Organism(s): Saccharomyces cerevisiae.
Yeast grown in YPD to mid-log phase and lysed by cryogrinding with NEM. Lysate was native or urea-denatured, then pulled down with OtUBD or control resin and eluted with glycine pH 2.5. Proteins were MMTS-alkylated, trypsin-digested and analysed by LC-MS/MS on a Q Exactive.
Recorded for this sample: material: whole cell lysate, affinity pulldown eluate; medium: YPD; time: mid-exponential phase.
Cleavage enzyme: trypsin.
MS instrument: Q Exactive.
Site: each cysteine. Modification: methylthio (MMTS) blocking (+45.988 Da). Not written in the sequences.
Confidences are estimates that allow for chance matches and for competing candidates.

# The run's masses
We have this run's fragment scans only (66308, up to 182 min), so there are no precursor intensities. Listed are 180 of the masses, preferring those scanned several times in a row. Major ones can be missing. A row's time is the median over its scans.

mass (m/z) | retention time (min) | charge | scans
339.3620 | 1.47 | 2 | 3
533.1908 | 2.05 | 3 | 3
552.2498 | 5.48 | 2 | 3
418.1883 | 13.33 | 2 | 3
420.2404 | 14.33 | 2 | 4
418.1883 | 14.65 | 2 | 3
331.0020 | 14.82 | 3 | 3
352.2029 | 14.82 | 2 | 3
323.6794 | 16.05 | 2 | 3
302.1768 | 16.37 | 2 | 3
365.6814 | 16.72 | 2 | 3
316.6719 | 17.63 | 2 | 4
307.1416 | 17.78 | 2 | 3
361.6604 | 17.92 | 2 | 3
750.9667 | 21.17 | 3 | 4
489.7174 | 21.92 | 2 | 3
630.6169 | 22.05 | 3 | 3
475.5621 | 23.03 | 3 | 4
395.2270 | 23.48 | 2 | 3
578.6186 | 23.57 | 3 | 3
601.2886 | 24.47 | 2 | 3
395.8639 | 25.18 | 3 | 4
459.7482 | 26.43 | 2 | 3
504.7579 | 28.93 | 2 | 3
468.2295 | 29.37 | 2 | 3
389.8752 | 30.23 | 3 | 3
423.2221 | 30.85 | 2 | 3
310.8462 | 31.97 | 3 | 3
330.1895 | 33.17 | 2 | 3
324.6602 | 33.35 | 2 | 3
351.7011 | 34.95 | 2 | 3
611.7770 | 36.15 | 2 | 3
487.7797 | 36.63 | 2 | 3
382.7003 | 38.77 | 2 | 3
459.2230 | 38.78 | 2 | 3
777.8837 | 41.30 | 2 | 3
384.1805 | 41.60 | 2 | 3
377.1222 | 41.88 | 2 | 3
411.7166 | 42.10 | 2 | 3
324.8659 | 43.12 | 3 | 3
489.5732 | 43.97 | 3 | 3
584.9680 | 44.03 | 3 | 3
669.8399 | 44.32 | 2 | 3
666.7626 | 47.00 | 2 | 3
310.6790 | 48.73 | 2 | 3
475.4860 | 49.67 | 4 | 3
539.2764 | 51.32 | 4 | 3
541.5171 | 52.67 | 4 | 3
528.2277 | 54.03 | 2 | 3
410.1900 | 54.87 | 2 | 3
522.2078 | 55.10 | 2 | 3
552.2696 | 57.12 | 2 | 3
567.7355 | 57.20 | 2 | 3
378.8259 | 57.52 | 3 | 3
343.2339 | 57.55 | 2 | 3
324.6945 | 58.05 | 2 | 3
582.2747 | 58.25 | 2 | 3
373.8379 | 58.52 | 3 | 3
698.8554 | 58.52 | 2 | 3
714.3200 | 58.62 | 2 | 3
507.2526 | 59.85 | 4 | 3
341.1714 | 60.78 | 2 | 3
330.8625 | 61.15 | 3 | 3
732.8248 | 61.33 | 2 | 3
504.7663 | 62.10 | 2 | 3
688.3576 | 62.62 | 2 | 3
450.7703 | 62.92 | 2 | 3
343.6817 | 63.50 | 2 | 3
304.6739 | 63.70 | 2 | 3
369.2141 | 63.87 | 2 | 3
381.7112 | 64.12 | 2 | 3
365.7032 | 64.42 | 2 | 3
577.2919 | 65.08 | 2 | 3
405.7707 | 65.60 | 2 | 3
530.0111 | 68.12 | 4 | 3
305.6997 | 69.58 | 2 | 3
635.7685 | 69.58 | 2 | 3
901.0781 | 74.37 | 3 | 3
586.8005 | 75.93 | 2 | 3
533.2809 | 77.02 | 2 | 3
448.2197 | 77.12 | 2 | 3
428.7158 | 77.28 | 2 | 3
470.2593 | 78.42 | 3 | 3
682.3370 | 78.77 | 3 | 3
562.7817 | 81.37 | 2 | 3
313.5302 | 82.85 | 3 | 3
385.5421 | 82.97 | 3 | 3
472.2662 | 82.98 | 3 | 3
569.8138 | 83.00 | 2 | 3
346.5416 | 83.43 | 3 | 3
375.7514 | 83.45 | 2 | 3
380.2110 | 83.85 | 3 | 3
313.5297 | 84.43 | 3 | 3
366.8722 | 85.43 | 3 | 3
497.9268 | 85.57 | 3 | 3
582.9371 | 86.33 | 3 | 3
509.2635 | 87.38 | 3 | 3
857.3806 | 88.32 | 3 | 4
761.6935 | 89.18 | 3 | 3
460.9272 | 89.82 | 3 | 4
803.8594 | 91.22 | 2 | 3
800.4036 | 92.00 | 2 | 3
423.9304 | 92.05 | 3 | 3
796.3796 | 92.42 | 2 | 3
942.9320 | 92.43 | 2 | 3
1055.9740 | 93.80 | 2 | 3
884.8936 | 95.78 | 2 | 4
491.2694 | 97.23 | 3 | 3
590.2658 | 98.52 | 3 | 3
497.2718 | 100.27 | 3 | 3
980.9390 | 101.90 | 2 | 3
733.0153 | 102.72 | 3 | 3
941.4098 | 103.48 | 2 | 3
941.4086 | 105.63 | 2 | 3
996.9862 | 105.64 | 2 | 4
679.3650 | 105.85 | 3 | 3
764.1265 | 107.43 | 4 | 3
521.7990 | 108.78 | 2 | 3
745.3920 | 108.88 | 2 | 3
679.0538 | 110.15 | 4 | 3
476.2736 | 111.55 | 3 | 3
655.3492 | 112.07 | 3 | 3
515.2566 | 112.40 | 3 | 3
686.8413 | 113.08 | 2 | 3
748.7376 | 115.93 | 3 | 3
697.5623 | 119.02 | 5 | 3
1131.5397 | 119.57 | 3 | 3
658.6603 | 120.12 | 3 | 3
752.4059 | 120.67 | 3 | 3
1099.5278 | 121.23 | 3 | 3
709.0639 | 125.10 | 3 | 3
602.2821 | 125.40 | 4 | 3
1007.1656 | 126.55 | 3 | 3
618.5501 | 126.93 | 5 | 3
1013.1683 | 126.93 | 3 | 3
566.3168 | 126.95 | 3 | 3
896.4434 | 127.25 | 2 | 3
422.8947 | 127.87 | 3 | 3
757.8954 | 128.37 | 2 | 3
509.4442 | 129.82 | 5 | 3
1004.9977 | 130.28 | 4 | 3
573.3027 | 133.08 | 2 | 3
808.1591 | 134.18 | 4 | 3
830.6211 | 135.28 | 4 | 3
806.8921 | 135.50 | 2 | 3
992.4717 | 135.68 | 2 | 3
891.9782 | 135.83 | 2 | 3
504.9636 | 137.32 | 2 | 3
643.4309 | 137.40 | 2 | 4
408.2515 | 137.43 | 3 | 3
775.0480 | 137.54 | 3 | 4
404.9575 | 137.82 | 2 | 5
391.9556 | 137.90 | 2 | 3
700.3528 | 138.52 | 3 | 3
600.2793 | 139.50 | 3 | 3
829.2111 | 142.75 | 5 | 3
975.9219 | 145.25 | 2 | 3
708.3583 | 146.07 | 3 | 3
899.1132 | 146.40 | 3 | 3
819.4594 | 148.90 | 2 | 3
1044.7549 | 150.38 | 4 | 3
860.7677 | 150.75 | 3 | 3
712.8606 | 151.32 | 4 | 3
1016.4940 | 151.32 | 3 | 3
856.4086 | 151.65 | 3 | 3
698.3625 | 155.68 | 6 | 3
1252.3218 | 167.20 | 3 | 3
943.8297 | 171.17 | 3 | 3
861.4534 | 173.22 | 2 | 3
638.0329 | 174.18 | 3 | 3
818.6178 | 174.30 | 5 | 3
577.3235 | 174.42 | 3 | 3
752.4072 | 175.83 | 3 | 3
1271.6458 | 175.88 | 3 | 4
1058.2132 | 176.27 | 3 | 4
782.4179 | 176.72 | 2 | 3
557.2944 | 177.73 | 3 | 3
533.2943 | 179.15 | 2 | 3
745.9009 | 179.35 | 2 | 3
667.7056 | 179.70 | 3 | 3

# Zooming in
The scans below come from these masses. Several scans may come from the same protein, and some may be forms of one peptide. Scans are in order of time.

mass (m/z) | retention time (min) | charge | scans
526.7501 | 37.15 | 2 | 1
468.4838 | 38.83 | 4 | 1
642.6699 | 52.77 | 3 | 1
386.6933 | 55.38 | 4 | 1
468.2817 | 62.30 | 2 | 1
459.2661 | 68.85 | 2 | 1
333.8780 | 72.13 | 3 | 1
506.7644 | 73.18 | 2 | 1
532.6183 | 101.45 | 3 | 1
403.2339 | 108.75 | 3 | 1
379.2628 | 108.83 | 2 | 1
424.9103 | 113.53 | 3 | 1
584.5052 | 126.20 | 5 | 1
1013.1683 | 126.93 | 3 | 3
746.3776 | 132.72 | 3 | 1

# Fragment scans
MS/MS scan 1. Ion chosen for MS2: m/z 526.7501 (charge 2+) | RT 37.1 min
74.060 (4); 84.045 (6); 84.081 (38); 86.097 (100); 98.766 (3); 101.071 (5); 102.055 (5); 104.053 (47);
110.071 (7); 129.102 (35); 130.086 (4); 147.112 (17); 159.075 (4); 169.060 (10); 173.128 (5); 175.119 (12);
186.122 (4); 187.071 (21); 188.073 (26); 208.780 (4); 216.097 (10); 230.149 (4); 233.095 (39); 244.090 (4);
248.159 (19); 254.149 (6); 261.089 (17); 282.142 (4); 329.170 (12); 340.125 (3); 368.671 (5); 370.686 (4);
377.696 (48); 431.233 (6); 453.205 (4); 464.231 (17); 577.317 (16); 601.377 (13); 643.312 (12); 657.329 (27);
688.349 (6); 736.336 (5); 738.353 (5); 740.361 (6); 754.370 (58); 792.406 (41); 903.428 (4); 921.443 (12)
Possible sequences:
1) MESQLSETK, secure, 99%
Interpreted peaks: 74.060: immonium T, 84.045: immonium E-H2O, 84.081: immonium K-NH3, 86.097: immonium L/I, 101.071: immonium Q, 102.055: immonium E, 104.053: immonium M, 129.102: y1-H2O, 130.086: y1-NH3, 147.112: y1, 216.097: internal-SQ, 230.149: y2-H2O, 233.095: a2, 248.159: y2, 261.089: b2, 464.231: y4, 577.317: y5, 688.349: y6-NH3, 792.406: y7, 903.428: y8-H2O, 921.443: y8

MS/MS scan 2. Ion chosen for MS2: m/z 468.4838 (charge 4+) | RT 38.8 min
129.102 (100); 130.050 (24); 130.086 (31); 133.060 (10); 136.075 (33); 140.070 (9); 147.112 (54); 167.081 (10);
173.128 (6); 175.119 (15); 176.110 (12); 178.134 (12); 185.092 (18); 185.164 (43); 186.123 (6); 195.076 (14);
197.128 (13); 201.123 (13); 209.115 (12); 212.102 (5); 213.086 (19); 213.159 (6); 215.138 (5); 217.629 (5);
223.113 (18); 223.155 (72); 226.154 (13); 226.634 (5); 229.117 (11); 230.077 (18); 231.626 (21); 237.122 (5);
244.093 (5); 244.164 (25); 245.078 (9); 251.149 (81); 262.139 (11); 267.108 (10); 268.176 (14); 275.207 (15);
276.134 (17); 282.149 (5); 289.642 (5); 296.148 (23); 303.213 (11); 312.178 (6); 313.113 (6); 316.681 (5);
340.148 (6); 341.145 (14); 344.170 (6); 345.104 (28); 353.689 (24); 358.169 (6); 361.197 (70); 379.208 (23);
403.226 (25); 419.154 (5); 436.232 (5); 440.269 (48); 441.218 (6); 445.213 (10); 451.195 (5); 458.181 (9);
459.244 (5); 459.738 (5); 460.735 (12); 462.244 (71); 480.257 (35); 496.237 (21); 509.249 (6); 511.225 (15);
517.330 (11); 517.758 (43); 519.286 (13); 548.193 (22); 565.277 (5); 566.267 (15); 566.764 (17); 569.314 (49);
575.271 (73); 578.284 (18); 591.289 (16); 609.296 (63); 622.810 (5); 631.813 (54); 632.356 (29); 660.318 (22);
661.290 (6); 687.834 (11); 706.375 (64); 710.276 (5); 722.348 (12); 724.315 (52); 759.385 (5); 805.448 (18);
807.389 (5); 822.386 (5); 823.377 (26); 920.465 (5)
Possible sequences:
1) HIQTELDNDVHEHRK, secure, 99%
Interpreted peaks: 129.102: y1-H2O, 130.086: y1-NH3, 147.112: y1, 201.123: internal-LD-CO, 223.155: a2, 229.117: internal-LD, 230.077: internal-DN, 231.626: b4-H2O²⁺, 251.149: b2, 267.108: internal-HE, 296.148: b5-H2O²⁺, 303.213: y2, 345.104: internal-DND, 353.689: y5²⁺, 361.197: b3-H2O, 379.208: b3, 403.226: y6²⁺, 440.269: y3, 460.735: y7²⁺, 462.244: b4-H2O, 480.257: b4, 509.249: y8-NH3²⁺, 517.758: y8²⁺, 566.267: y9-H2O²⁺, 566.764: y9-NH3²⁺, 569.314: y4, 575.271: y9²⁺, 591.289: b5-H2O, 609.296: b5, 622.810: y10-H2O²⁺, 631.813: y10²⁺, 706.375: y5, 920.465: y7

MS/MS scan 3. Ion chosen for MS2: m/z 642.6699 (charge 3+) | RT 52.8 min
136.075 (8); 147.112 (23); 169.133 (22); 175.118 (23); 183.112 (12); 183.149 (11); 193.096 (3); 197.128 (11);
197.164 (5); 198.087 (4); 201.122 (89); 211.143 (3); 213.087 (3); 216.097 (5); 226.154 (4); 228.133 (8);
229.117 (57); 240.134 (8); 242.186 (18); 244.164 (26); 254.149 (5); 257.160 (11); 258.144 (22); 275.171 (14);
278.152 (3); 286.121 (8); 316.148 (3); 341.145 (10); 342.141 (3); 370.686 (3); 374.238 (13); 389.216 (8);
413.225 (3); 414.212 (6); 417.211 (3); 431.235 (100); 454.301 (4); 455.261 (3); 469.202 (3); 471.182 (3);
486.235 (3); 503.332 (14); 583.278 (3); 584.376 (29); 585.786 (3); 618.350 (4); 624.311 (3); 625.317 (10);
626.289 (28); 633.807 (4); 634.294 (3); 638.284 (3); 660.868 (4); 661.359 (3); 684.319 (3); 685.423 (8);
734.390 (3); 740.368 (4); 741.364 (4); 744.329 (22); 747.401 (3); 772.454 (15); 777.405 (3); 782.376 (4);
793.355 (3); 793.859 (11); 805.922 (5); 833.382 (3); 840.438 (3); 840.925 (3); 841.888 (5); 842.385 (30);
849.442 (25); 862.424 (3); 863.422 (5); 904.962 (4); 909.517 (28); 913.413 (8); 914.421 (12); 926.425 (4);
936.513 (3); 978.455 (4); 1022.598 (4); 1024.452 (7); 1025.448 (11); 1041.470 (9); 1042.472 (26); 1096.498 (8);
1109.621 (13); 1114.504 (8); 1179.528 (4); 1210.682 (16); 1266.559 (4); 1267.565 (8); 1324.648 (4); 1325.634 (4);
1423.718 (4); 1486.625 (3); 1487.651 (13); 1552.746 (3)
Possible sequences:
1) VESGSQQTSIHSTPIVQK, secure, 99%
Interpreted peaks: 147.112: y1, 201.122: a2, 229.117: b2, 244.164: y4²⁺, 257.160: y2-H2O, 258.144: y2-NH3, 275.171: y2, 316.148: b3, 374.238: y3, 455.261: y8²⁺, 584.376: y5, 660.868: y12-H2O²⁺, 661.359: y12-NH3²⁺, 685.423: y6, 772.454: y7, 777.405: y14²⁺, 805.922: y15²⁺, 840.438: y16-H2O²⁺, 840.925: y16-NH3²⁺, 849.442: y16²⁺, 904.962: y17-H2O²⁺, 909.517: y8, 1022.598: y9, 1109.621: y10, 1210.682: y11, 1552.746: b15

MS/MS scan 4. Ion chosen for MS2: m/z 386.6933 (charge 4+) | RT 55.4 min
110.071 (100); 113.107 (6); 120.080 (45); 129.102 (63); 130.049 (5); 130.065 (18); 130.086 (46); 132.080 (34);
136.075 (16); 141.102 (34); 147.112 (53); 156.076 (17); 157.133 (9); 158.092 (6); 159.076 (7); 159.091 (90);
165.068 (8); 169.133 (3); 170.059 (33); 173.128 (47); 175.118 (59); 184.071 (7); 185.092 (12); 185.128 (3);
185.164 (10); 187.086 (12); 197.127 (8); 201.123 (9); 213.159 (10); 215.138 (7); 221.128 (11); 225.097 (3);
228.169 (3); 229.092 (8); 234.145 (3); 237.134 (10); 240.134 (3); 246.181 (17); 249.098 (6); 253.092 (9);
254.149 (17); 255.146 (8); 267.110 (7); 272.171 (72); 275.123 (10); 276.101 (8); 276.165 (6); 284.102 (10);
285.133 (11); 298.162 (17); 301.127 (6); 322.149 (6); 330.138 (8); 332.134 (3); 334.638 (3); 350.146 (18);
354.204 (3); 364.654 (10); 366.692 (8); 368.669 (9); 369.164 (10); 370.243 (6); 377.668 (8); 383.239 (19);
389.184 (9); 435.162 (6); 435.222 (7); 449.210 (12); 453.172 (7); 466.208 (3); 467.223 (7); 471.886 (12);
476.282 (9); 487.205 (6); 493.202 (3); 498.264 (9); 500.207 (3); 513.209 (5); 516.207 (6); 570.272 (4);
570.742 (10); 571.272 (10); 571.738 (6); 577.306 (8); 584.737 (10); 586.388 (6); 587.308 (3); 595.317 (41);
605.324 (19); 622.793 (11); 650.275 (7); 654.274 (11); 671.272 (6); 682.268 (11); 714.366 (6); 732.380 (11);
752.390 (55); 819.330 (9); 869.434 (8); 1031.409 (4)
Possible sequences:
1) LWNNFHHPDHVK, secure, 99%
Interpreted peaks: 110.071: immonium H, 120.080: immonium F, 129.102: y1-H2O, 130.086: y1-NH3, 147.112: y1, 159.091: immonium W, 228.169: y2-H2O, 246.181: y2, 272.171: a2, 298.162: y5²⁺, 350.146: internal-HPD, 366.692: y6²⁺, 383.239: y3, 435.222: y7²⁺, 449.210: internal-PDHV, 487.205: internal-HHPD, 498.264: y4, 577.306: y5-H2O, 595.317: y5, 622.793: y10²⁺, 714.366: y6-H2O, 732.380: y6, 869.434: y7

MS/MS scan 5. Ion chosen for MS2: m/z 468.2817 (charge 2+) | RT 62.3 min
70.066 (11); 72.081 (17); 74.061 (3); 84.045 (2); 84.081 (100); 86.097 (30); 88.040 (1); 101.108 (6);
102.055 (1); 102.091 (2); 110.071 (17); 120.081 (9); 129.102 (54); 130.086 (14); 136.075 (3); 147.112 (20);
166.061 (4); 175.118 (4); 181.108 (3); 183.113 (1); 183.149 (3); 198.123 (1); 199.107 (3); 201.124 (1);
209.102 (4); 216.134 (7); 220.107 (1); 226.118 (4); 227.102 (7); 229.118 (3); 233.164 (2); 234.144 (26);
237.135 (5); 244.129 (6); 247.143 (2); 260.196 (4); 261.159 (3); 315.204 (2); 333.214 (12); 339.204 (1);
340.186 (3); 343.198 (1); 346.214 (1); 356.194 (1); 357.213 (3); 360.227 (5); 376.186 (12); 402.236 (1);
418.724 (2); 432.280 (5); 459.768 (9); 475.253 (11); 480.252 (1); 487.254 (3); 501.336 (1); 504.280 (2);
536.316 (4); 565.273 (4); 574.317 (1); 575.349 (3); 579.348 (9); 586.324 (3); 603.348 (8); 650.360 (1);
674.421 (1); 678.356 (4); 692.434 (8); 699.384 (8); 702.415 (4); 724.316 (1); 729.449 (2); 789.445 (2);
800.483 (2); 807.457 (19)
Possible sequences:
1) KDIFVVSK, secure, 99%
Interpreted peaks: 72.081: immonium V, 84.081: immonium K-NH3, 86.097: immonium L/I, 88.040: immonium D, 101.108: a1, 120.081: immonium F, 129.102: y1-H2O, 130.086: y1-NH3, 147.112: y1, 201.124: internal-DI-CO, 216.134: a2, 226.118: b2-H2O, 227.102: b2-NH3, 229.118: internal-DI, 233.164: internal-IF-CO, 234.144: y2, 244.129: b2, 247.143: internal-FV, 261.159: internal-IF, 315.204: y3-H2O, 333.214: y3, 339.204: b3-H2O, 340.186: b3-NH3, 343.198: b6-NH3²⁺, 346.214: internal-FVV, 357.213: b3, 360.227: internal-IFV, 376.186: internal-DIF, 432.280: y4, 459.768: prec-NH3²⁺, 475.253: internal-DIFV, 487.254: b4-NH3, 504.280: b4, 575.349: a5, 579.348: y5, 586.324: b5-NH3, 603.348: b5, 674.421: y6-H2O, 692.434: y6, 702.415: b6, 789.445: b7, 807.457: y7

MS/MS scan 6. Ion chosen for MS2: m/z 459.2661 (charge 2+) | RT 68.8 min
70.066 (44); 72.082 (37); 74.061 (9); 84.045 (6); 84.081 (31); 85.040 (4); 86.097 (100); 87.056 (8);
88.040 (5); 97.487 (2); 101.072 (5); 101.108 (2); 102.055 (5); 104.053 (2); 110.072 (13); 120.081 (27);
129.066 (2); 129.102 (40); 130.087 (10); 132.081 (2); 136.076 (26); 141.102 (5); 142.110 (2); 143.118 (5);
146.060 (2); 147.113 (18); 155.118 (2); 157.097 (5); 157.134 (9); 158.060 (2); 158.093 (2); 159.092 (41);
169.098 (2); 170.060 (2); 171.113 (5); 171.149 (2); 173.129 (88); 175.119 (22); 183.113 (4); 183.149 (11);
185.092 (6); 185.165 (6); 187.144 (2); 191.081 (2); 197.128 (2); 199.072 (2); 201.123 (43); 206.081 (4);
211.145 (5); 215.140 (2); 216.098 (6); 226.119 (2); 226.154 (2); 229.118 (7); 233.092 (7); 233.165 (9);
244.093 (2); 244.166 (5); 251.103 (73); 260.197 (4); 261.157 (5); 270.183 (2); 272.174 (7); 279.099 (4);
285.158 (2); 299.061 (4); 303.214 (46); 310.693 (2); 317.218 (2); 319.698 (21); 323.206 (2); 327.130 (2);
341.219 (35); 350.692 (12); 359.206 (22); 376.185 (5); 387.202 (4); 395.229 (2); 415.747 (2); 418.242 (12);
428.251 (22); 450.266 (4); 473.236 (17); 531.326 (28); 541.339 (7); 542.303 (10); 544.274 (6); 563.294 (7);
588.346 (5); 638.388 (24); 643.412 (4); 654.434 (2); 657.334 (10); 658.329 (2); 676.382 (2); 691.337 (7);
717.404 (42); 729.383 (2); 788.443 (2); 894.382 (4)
Possible sequences:
1) SLWLDKR, probable, 90%
Interpreted peaks: 84.081: immonium K-NH3, 86.097: immonium L/I, 88.040: immonium D, 101.108: immonium K, 158.093: y1-NH3, 159.092: immonium W, 173.129: a2, 175.119: y1, 183.113: b2-H2O, 201.123: b2, 303.214: y2, 350.692: y5-NH3²⁺, 359.206: y5²⁺, 387.202: b3, 415.747: y6²⁺, 418.242: y3, 531.326: y4, 717.404: y5

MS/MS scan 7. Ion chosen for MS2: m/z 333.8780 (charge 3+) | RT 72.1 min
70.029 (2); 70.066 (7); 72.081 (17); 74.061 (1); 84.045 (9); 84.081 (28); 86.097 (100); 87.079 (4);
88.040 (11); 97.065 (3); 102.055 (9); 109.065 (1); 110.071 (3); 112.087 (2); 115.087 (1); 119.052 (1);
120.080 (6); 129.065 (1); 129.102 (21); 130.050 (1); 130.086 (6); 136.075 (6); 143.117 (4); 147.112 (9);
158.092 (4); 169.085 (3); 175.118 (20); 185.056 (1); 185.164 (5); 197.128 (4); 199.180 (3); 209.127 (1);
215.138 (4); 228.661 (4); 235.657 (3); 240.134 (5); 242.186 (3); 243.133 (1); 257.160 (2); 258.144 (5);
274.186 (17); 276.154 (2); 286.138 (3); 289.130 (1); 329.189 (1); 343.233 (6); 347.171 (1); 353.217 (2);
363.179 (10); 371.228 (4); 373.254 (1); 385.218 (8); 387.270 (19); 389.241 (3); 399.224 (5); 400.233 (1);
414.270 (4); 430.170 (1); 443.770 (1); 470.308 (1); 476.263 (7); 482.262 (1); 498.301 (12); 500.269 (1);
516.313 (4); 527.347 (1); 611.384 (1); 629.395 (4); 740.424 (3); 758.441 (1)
Possible sequences:
1) LKEIELVR, secure, 99%
Interpreted peaks: 72.081: immonium V, 84.045: immonium E-H2O, 84.081: immonium K-NH3, 86.097: immonium L/I, 102.055: immonium E, 112.087: immonium R-NH3, 158.092: y1-NH3, 175.118: y1, 215.138: internal-EI-CO, 240.134: internal-KE-H2O, 242.186: b2, 243.133: internal-EI, 257.160: y2-NH3, 258.144: internal-KE, 274.186: y2, 343.233: a3, 353.217: b3-H2O, 371.228: b3, 387.270: y3, 443.770: y7²⁺, 498.301: y4-H2O, 500.269: internal-KEIE, 516.313: y4, 611.384: y5-H2O, 629.395: y5, 740.424: y6-H2O, 758.441: y6

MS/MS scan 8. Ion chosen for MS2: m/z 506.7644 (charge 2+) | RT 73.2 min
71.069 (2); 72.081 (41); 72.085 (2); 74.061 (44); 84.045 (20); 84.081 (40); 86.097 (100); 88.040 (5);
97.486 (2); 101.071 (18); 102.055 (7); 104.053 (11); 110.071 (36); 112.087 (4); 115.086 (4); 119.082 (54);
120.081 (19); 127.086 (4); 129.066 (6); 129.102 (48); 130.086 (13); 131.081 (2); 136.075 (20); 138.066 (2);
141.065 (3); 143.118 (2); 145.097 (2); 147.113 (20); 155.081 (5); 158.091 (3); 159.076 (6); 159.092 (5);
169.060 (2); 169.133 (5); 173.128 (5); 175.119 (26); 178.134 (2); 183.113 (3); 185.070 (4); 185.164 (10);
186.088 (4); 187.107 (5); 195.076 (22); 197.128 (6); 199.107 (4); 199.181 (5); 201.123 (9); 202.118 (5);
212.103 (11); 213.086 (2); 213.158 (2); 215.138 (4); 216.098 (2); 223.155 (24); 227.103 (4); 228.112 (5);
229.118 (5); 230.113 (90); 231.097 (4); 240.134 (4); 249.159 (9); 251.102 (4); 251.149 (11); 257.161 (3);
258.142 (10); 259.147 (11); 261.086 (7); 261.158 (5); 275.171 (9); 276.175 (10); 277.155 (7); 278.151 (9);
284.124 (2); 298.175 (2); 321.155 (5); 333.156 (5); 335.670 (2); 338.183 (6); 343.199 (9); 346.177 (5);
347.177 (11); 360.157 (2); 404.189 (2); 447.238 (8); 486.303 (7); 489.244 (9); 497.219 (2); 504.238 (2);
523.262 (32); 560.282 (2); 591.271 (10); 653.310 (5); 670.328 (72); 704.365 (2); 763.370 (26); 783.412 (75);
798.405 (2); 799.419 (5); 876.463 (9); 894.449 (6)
Possible sequences:
1) TQIFGQYR, secure, 99%
Interpreted peaks: 74.061: a1, 84.045: immonium Q-NH3, 86.097: immonium L/I, 101.071: immonium Q, 112.087: immonium R-NH3, 120.081: immonium F, 136.075: immonium Y, 158.091: y1-NH3, 175.119: y1, 186.088: internal-GQ, 202.118: a2, 212.103: b2-H2O, 213.086: b2-NH3, 230.113: b2, 261.158: internal-IF, 321.155: y2-NH3, 333.156: internal-FGQ, 335.670: y5²⁺, 338.183: y2, 343.199: b3, 523.262: y4, 653.310: y5-NH3, 670.328: y5, 783.412: y6, 894.449: y7-NH3

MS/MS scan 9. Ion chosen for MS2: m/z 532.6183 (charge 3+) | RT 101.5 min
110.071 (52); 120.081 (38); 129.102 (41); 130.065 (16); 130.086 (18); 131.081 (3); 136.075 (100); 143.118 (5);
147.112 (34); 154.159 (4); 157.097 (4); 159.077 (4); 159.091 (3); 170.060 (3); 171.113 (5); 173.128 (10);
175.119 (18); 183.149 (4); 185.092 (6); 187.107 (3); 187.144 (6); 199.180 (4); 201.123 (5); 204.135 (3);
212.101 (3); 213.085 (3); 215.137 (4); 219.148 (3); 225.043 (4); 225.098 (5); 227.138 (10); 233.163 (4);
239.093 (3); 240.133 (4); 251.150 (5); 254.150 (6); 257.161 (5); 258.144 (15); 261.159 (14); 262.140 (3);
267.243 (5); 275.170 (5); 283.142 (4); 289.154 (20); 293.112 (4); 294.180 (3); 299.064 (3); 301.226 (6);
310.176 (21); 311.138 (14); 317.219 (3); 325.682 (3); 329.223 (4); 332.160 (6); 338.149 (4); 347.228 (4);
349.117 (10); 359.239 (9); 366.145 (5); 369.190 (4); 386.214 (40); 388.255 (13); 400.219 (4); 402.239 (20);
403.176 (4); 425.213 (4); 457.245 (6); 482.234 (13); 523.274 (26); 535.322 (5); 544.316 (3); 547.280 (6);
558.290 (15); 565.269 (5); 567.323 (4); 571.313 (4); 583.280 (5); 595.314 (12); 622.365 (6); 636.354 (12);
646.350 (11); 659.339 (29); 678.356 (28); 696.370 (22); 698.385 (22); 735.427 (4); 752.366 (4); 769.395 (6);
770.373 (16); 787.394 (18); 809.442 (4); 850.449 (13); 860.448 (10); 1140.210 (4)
Possible sequences:
1) LSSHGITLQTTFYK, secure, 99%
Interpreted peaks: 110.071: immonium H, 120.081: immonium F, 129.102: y1-H2O, 130.086: y1-NH3, 136.075: immonium Y, 143.118: internal-GI-CO, 147.112: y1, 171.113: internal-GI, 173.128: a2, 187.144: internal-IT-CO, 201.123: b2, 215.137: internal-IT, 225.098: internal-SH, 283.142: internal-FY-CO, 289.154: b6-H2O²⁺, 310.176: y2, 311.138: internal-FY, 425.213: b4, 457.245: y3, 482.234: b5, 558.290: y4, 567.323: a6, 595.314: b6, 659.339: y5, 678.356: b7-H2O, 696.370: b7, 769.395: y6-H2O, 770.373: y6-NH3, 787.394: y6, 809.442: b8

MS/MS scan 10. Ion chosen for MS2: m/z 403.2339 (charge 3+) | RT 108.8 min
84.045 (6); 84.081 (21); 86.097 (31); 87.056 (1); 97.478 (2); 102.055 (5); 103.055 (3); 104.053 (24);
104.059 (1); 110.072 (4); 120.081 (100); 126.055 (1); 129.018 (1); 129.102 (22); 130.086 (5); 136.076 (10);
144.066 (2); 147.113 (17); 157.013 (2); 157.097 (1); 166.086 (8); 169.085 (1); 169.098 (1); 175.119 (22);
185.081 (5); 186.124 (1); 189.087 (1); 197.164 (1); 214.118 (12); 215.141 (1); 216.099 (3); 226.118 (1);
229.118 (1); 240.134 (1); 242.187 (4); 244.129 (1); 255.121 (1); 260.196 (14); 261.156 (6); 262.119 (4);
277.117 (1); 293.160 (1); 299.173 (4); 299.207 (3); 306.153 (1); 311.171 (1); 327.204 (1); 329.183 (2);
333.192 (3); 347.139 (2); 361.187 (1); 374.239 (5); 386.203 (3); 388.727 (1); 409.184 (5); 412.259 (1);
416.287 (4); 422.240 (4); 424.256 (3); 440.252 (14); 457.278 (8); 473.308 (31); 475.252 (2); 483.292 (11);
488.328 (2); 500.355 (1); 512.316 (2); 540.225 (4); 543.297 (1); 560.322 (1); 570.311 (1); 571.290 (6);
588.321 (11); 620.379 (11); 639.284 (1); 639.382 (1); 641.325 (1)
Possible sequences:
1) KLTNMFGGVLK, secure, 99%
Interpreted peaks: 84.081: immonium K-NH3, 86.097: immonium L/I, 87.056: immonium N, 104.053: immonium M, 120.081: immonium F, 129.102: y1-H2O, 130.086: y1-NH3, 147.113: y1, 157.097: internal-GV, 214.118: internal-GGV, 215.141: internal-LT, 216.099: internal-TN, 242.187: b2, 260.196: y2, 262.119: internal-FGG, 311.171: internal-LTN-H2O, 327.204: internal-GGVL, 329.183: internal-LTN, 347.139: internal-TNM, 361.187: internal-FGGV, 416.287: y4, 440.252: b4-NH3, 457.278: b4, 473.308: y5, 560.322: a5, 570.311: b5-H2O, 571.290: b5-NH3, 588.321: b5, 620.379: y6

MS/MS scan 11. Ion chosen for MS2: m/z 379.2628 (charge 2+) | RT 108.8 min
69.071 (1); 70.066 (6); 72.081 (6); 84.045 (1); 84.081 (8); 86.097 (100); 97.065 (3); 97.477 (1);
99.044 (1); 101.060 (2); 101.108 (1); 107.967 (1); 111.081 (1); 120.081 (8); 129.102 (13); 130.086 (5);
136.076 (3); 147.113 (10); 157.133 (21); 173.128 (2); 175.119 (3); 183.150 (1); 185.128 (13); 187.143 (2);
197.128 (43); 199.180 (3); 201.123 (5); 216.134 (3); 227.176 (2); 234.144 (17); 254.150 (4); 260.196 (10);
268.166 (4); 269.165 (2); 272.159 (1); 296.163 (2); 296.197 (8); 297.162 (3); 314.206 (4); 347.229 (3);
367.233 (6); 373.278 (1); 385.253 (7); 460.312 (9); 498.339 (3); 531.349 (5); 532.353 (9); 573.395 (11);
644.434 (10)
Possible sequences:
1) LALSILK, uncertain, 45%
2) IAISLLK, uncertain, 45%
Interpreted peaks under the best match: 84.081: immonium K-NH3, 86.097: immonium L/I, 101.108: immonium K, 129.102: y1-H2O, 130.086: y1-NH3, 147.113: y1, 157.133: a2, 173.128: internal-LS-CO, 185.128: b2, 199.180: internal-IL-CO, 201.123: internal-LS, 227.176: internal-IL, 254.150: internal-ALS-H2O, 260.196: y2, 272.159: internal-ALS, 314.206: y6-NH3²⁺, 367.233: b4-H2O, 373.278: y3, 460.312: y4, 573.395: y5, 644.434: y6

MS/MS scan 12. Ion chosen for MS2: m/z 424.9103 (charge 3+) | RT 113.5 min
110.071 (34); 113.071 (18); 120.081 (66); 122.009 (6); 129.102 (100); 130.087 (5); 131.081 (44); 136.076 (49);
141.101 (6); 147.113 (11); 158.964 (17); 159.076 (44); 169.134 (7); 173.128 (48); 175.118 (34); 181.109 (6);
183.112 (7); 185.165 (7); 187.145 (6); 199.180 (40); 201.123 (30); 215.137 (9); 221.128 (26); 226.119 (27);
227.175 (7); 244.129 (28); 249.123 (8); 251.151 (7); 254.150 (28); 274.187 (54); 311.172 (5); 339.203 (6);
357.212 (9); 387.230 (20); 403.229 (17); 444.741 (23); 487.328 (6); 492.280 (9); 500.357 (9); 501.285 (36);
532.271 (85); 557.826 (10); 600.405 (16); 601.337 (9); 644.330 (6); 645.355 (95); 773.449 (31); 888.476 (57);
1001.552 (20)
Possible sequences:
1) ASLLDKIEEVR, secure, 99%
Interpreted peaks: 131.081: a2, 159.076: b2, 173.128: internal-SL-CO, 175.118: y1, 183.112: internal-SL-H2O, 199.180: internal-LL-CO, 201.123: internal-SL, 227.175: internal-LL, 244.129: internal-DK, 254.150: b3-H2O, 274.187: y2, 357.212: internal-LDK, 387.230: y6²⁺, 403.229: y3, 444.741: y7²⁺, 492.280: y8-H2O²⁺, 501.285: y8²⁺, 532.271: y4, 557.826: y9²⁺, 601.337: y10²⁺, 645.355: y5, 773.449: y6, 888.476: y7, 1001.552: y8

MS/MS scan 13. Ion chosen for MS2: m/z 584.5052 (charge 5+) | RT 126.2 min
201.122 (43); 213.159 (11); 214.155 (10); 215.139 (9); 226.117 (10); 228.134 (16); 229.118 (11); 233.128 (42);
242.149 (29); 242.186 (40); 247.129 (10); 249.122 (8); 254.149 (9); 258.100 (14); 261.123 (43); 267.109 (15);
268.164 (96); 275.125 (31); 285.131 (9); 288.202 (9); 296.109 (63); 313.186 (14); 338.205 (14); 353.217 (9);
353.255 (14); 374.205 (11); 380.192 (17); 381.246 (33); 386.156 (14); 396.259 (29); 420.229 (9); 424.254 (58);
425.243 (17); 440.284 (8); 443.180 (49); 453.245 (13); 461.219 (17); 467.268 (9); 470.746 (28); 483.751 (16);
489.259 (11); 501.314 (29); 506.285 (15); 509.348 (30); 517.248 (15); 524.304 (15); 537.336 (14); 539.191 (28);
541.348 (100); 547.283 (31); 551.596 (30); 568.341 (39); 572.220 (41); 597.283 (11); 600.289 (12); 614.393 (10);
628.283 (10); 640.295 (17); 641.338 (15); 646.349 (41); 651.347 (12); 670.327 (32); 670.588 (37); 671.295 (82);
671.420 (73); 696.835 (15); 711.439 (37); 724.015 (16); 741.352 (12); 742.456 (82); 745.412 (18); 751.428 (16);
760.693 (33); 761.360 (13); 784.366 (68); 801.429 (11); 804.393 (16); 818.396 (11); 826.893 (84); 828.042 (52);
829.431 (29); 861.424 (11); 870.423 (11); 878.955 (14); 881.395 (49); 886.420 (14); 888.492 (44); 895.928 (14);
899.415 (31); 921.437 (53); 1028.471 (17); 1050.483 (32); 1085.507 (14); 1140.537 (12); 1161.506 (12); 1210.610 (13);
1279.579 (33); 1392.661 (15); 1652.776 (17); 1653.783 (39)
Possible sequences:
1) IKPVALQIEHHPYLTQEHLVEFCK, secure, 99%
Interpreted peaks: 242.186: b2, 268.164: internal-PVA, 296.109: y2, 313.186: internal-ALQ, 374.205: internal-PYL, 380.192: internal-IEH, 381.246: internal-PVAL, 396.259: internal-KPVA, 443.180: y3, 461.219: y7²⁺, 509.348: b5, 517.248: internal-IEHH, 551.596: y13³⁺, 572.220: y4, 597.283: y14³⁺, 640.295: y10²⁺, 696.835: y11²⁺, 784.366: y6, 826.893: y13²⁺, 886.420: y14-H2O²⁺, 921.437: y7, 1028.471: y16²⁺, 1140.537: y18-NH3²⁺, 1161.506: y9-NH3, 1279.579: y10, 1392.661: y11, 1652.776: y13

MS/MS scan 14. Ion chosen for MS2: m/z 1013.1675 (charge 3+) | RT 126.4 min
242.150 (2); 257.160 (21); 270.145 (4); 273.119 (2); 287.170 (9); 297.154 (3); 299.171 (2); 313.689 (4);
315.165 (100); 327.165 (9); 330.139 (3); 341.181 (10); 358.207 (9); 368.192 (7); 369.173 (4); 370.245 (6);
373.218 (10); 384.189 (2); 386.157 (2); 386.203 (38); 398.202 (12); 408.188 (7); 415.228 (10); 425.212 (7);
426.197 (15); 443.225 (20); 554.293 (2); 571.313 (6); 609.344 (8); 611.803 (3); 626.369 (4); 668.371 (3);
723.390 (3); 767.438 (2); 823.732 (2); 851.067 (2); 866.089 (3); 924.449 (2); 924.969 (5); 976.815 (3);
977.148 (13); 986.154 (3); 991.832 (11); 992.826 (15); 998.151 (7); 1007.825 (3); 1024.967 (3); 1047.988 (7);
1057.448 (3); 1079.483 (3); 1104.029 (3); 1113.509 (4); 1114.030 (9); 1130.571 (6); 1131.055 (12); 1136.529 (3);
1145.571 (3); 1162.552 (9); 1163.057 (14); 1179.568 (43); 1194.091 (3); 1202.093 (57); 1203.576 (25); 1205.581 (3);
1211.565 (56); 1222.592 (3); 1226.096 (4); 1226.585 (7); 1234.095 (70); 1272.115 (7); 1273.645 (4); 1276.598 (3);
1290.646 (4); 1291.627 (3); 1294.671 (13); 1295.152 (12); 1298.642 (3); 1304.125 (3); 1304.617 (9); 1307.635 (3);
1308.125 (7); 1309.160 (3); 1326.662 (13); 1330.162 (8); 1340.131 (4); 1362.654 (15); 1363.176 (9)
Possible sequences: no confident match

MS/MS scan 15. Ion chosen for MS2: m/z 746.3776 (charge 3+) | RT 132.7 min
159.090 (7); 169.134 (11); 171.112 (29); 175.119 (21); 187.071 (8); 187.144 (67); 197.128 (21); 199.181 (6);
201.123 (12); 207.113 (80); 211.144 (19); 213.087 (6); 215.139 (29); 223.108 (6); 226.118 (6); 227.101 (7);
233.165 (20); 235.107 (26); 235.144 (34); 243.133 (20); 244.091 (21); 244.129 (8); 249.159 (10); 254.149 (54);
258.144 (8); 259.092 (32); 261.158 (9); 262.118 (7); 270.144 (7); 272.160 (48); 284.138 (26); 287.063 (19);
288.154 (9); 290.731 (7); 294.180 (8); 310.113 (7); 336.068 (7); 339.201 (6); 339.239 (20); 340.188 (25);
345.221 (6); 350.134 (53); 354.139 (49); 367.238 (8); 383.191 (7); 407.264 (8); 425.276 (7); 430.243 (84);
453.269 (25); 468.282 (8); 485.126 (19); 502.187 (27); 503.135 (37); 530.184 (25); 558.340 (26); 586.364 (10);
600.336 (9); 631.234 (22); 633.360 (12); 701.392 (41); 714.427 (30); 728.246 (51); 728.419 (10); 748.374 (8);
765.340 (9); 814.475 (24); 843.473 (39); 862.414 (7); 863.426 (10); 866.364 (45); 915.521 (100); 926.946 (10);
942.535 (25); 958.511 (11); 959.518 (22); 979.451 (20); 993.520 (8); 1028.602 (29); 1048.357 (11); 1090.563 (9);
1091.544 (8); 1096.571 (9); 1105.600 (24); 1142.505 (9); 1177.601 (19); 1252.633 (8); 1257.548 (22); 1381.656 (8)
Possible sequences:
1) GLTLEEVNEM[+15.9949]YVEGVKPWK, secure, 99%
Interpreted peaks: 159.090: immonium W, 171.112: b2, 207.113: y3-NH3²⁺, 254.149: b3-H2O, 272.160: b3, 367.238: b4-H2O, 430.243: y3, 558.340: y4, 714.427: y6, 748.374: y12²⁺, 843.473: y7, 862.414: y14²⁺, 926.946: y15²⁺, 942.535: y8, 1090.563: y18²⁺, 1105.600: y9, 1252.633: y10, 1381.656: y11

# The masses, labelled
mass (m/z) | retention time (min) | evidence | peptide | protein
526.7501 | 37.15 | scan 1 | MESQLSETK | MLP1
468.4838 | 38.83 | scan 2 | HIQTELDNDVHEHRK | TRM3
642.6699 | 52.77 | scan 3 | VESGSQQTSIHSTPIVQK | HXT2
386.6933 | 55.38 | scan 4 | LWNNFHHPDHVK | GRE3
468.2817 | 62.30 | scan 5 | KDIFVVSK | GRE3
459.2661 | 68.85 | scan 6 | SLWLDKR | TRM3
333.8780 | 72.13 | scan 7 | LKEIELVR | MLP1
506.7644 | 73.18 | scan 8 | TQIFGQYR | TRM3
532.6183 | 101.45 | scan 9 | LSSHGITLQTTFYK | TRM3
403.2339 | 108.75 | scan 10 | KLTNMFGGVLK | TRM3
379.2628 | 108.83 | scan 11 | LALSILK (I or L uncertain) | TRM3 (or a close relative)
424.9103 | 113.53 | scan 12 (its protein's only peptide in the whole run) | ASLLDKIEEVR | KAR3 (rests on one peptide)
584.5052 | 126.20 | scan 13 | IKPVALQIEHHPYLTQEHLVEFCK | GRE3
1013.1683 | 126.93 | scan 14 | not assigned | -
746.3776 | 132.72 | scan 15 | GLTLEEVNEM[+15.9949]YVEGVKPWK | HXT2

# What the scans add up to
- Scans 1 and 7: 2 peptides of Protein MLP1 (MLP1, Q02455). These scans cover residues 152-159 and 1665-1673 of its 1875 residues.
- Scans 2, 6, 8, 9, 10 and 11: 6 peptides of tRNA (guanosine(18)-2'-O)-methyltransferase (TRM3, Q07527). These scans cover residues 275-296, 302-315, 1170-1177, 1191-1201 and 1234-1240 of its 1436 residues. 1 of the peptides could also come from a close relative.
- Scans 3 and 15: 2 peptides of High-affinity glucose transporter HXT2 (HXT2, P23585). These scans cover residues 9-26 and 509-527 of its 541 residues.
- Scans 4, 5 and 13: 3 peptides of NADPH-dependent aldose reductase GRE3 (GRE3, P38715). These scans cover residues 71-90 and 186-209 of its 327 residues.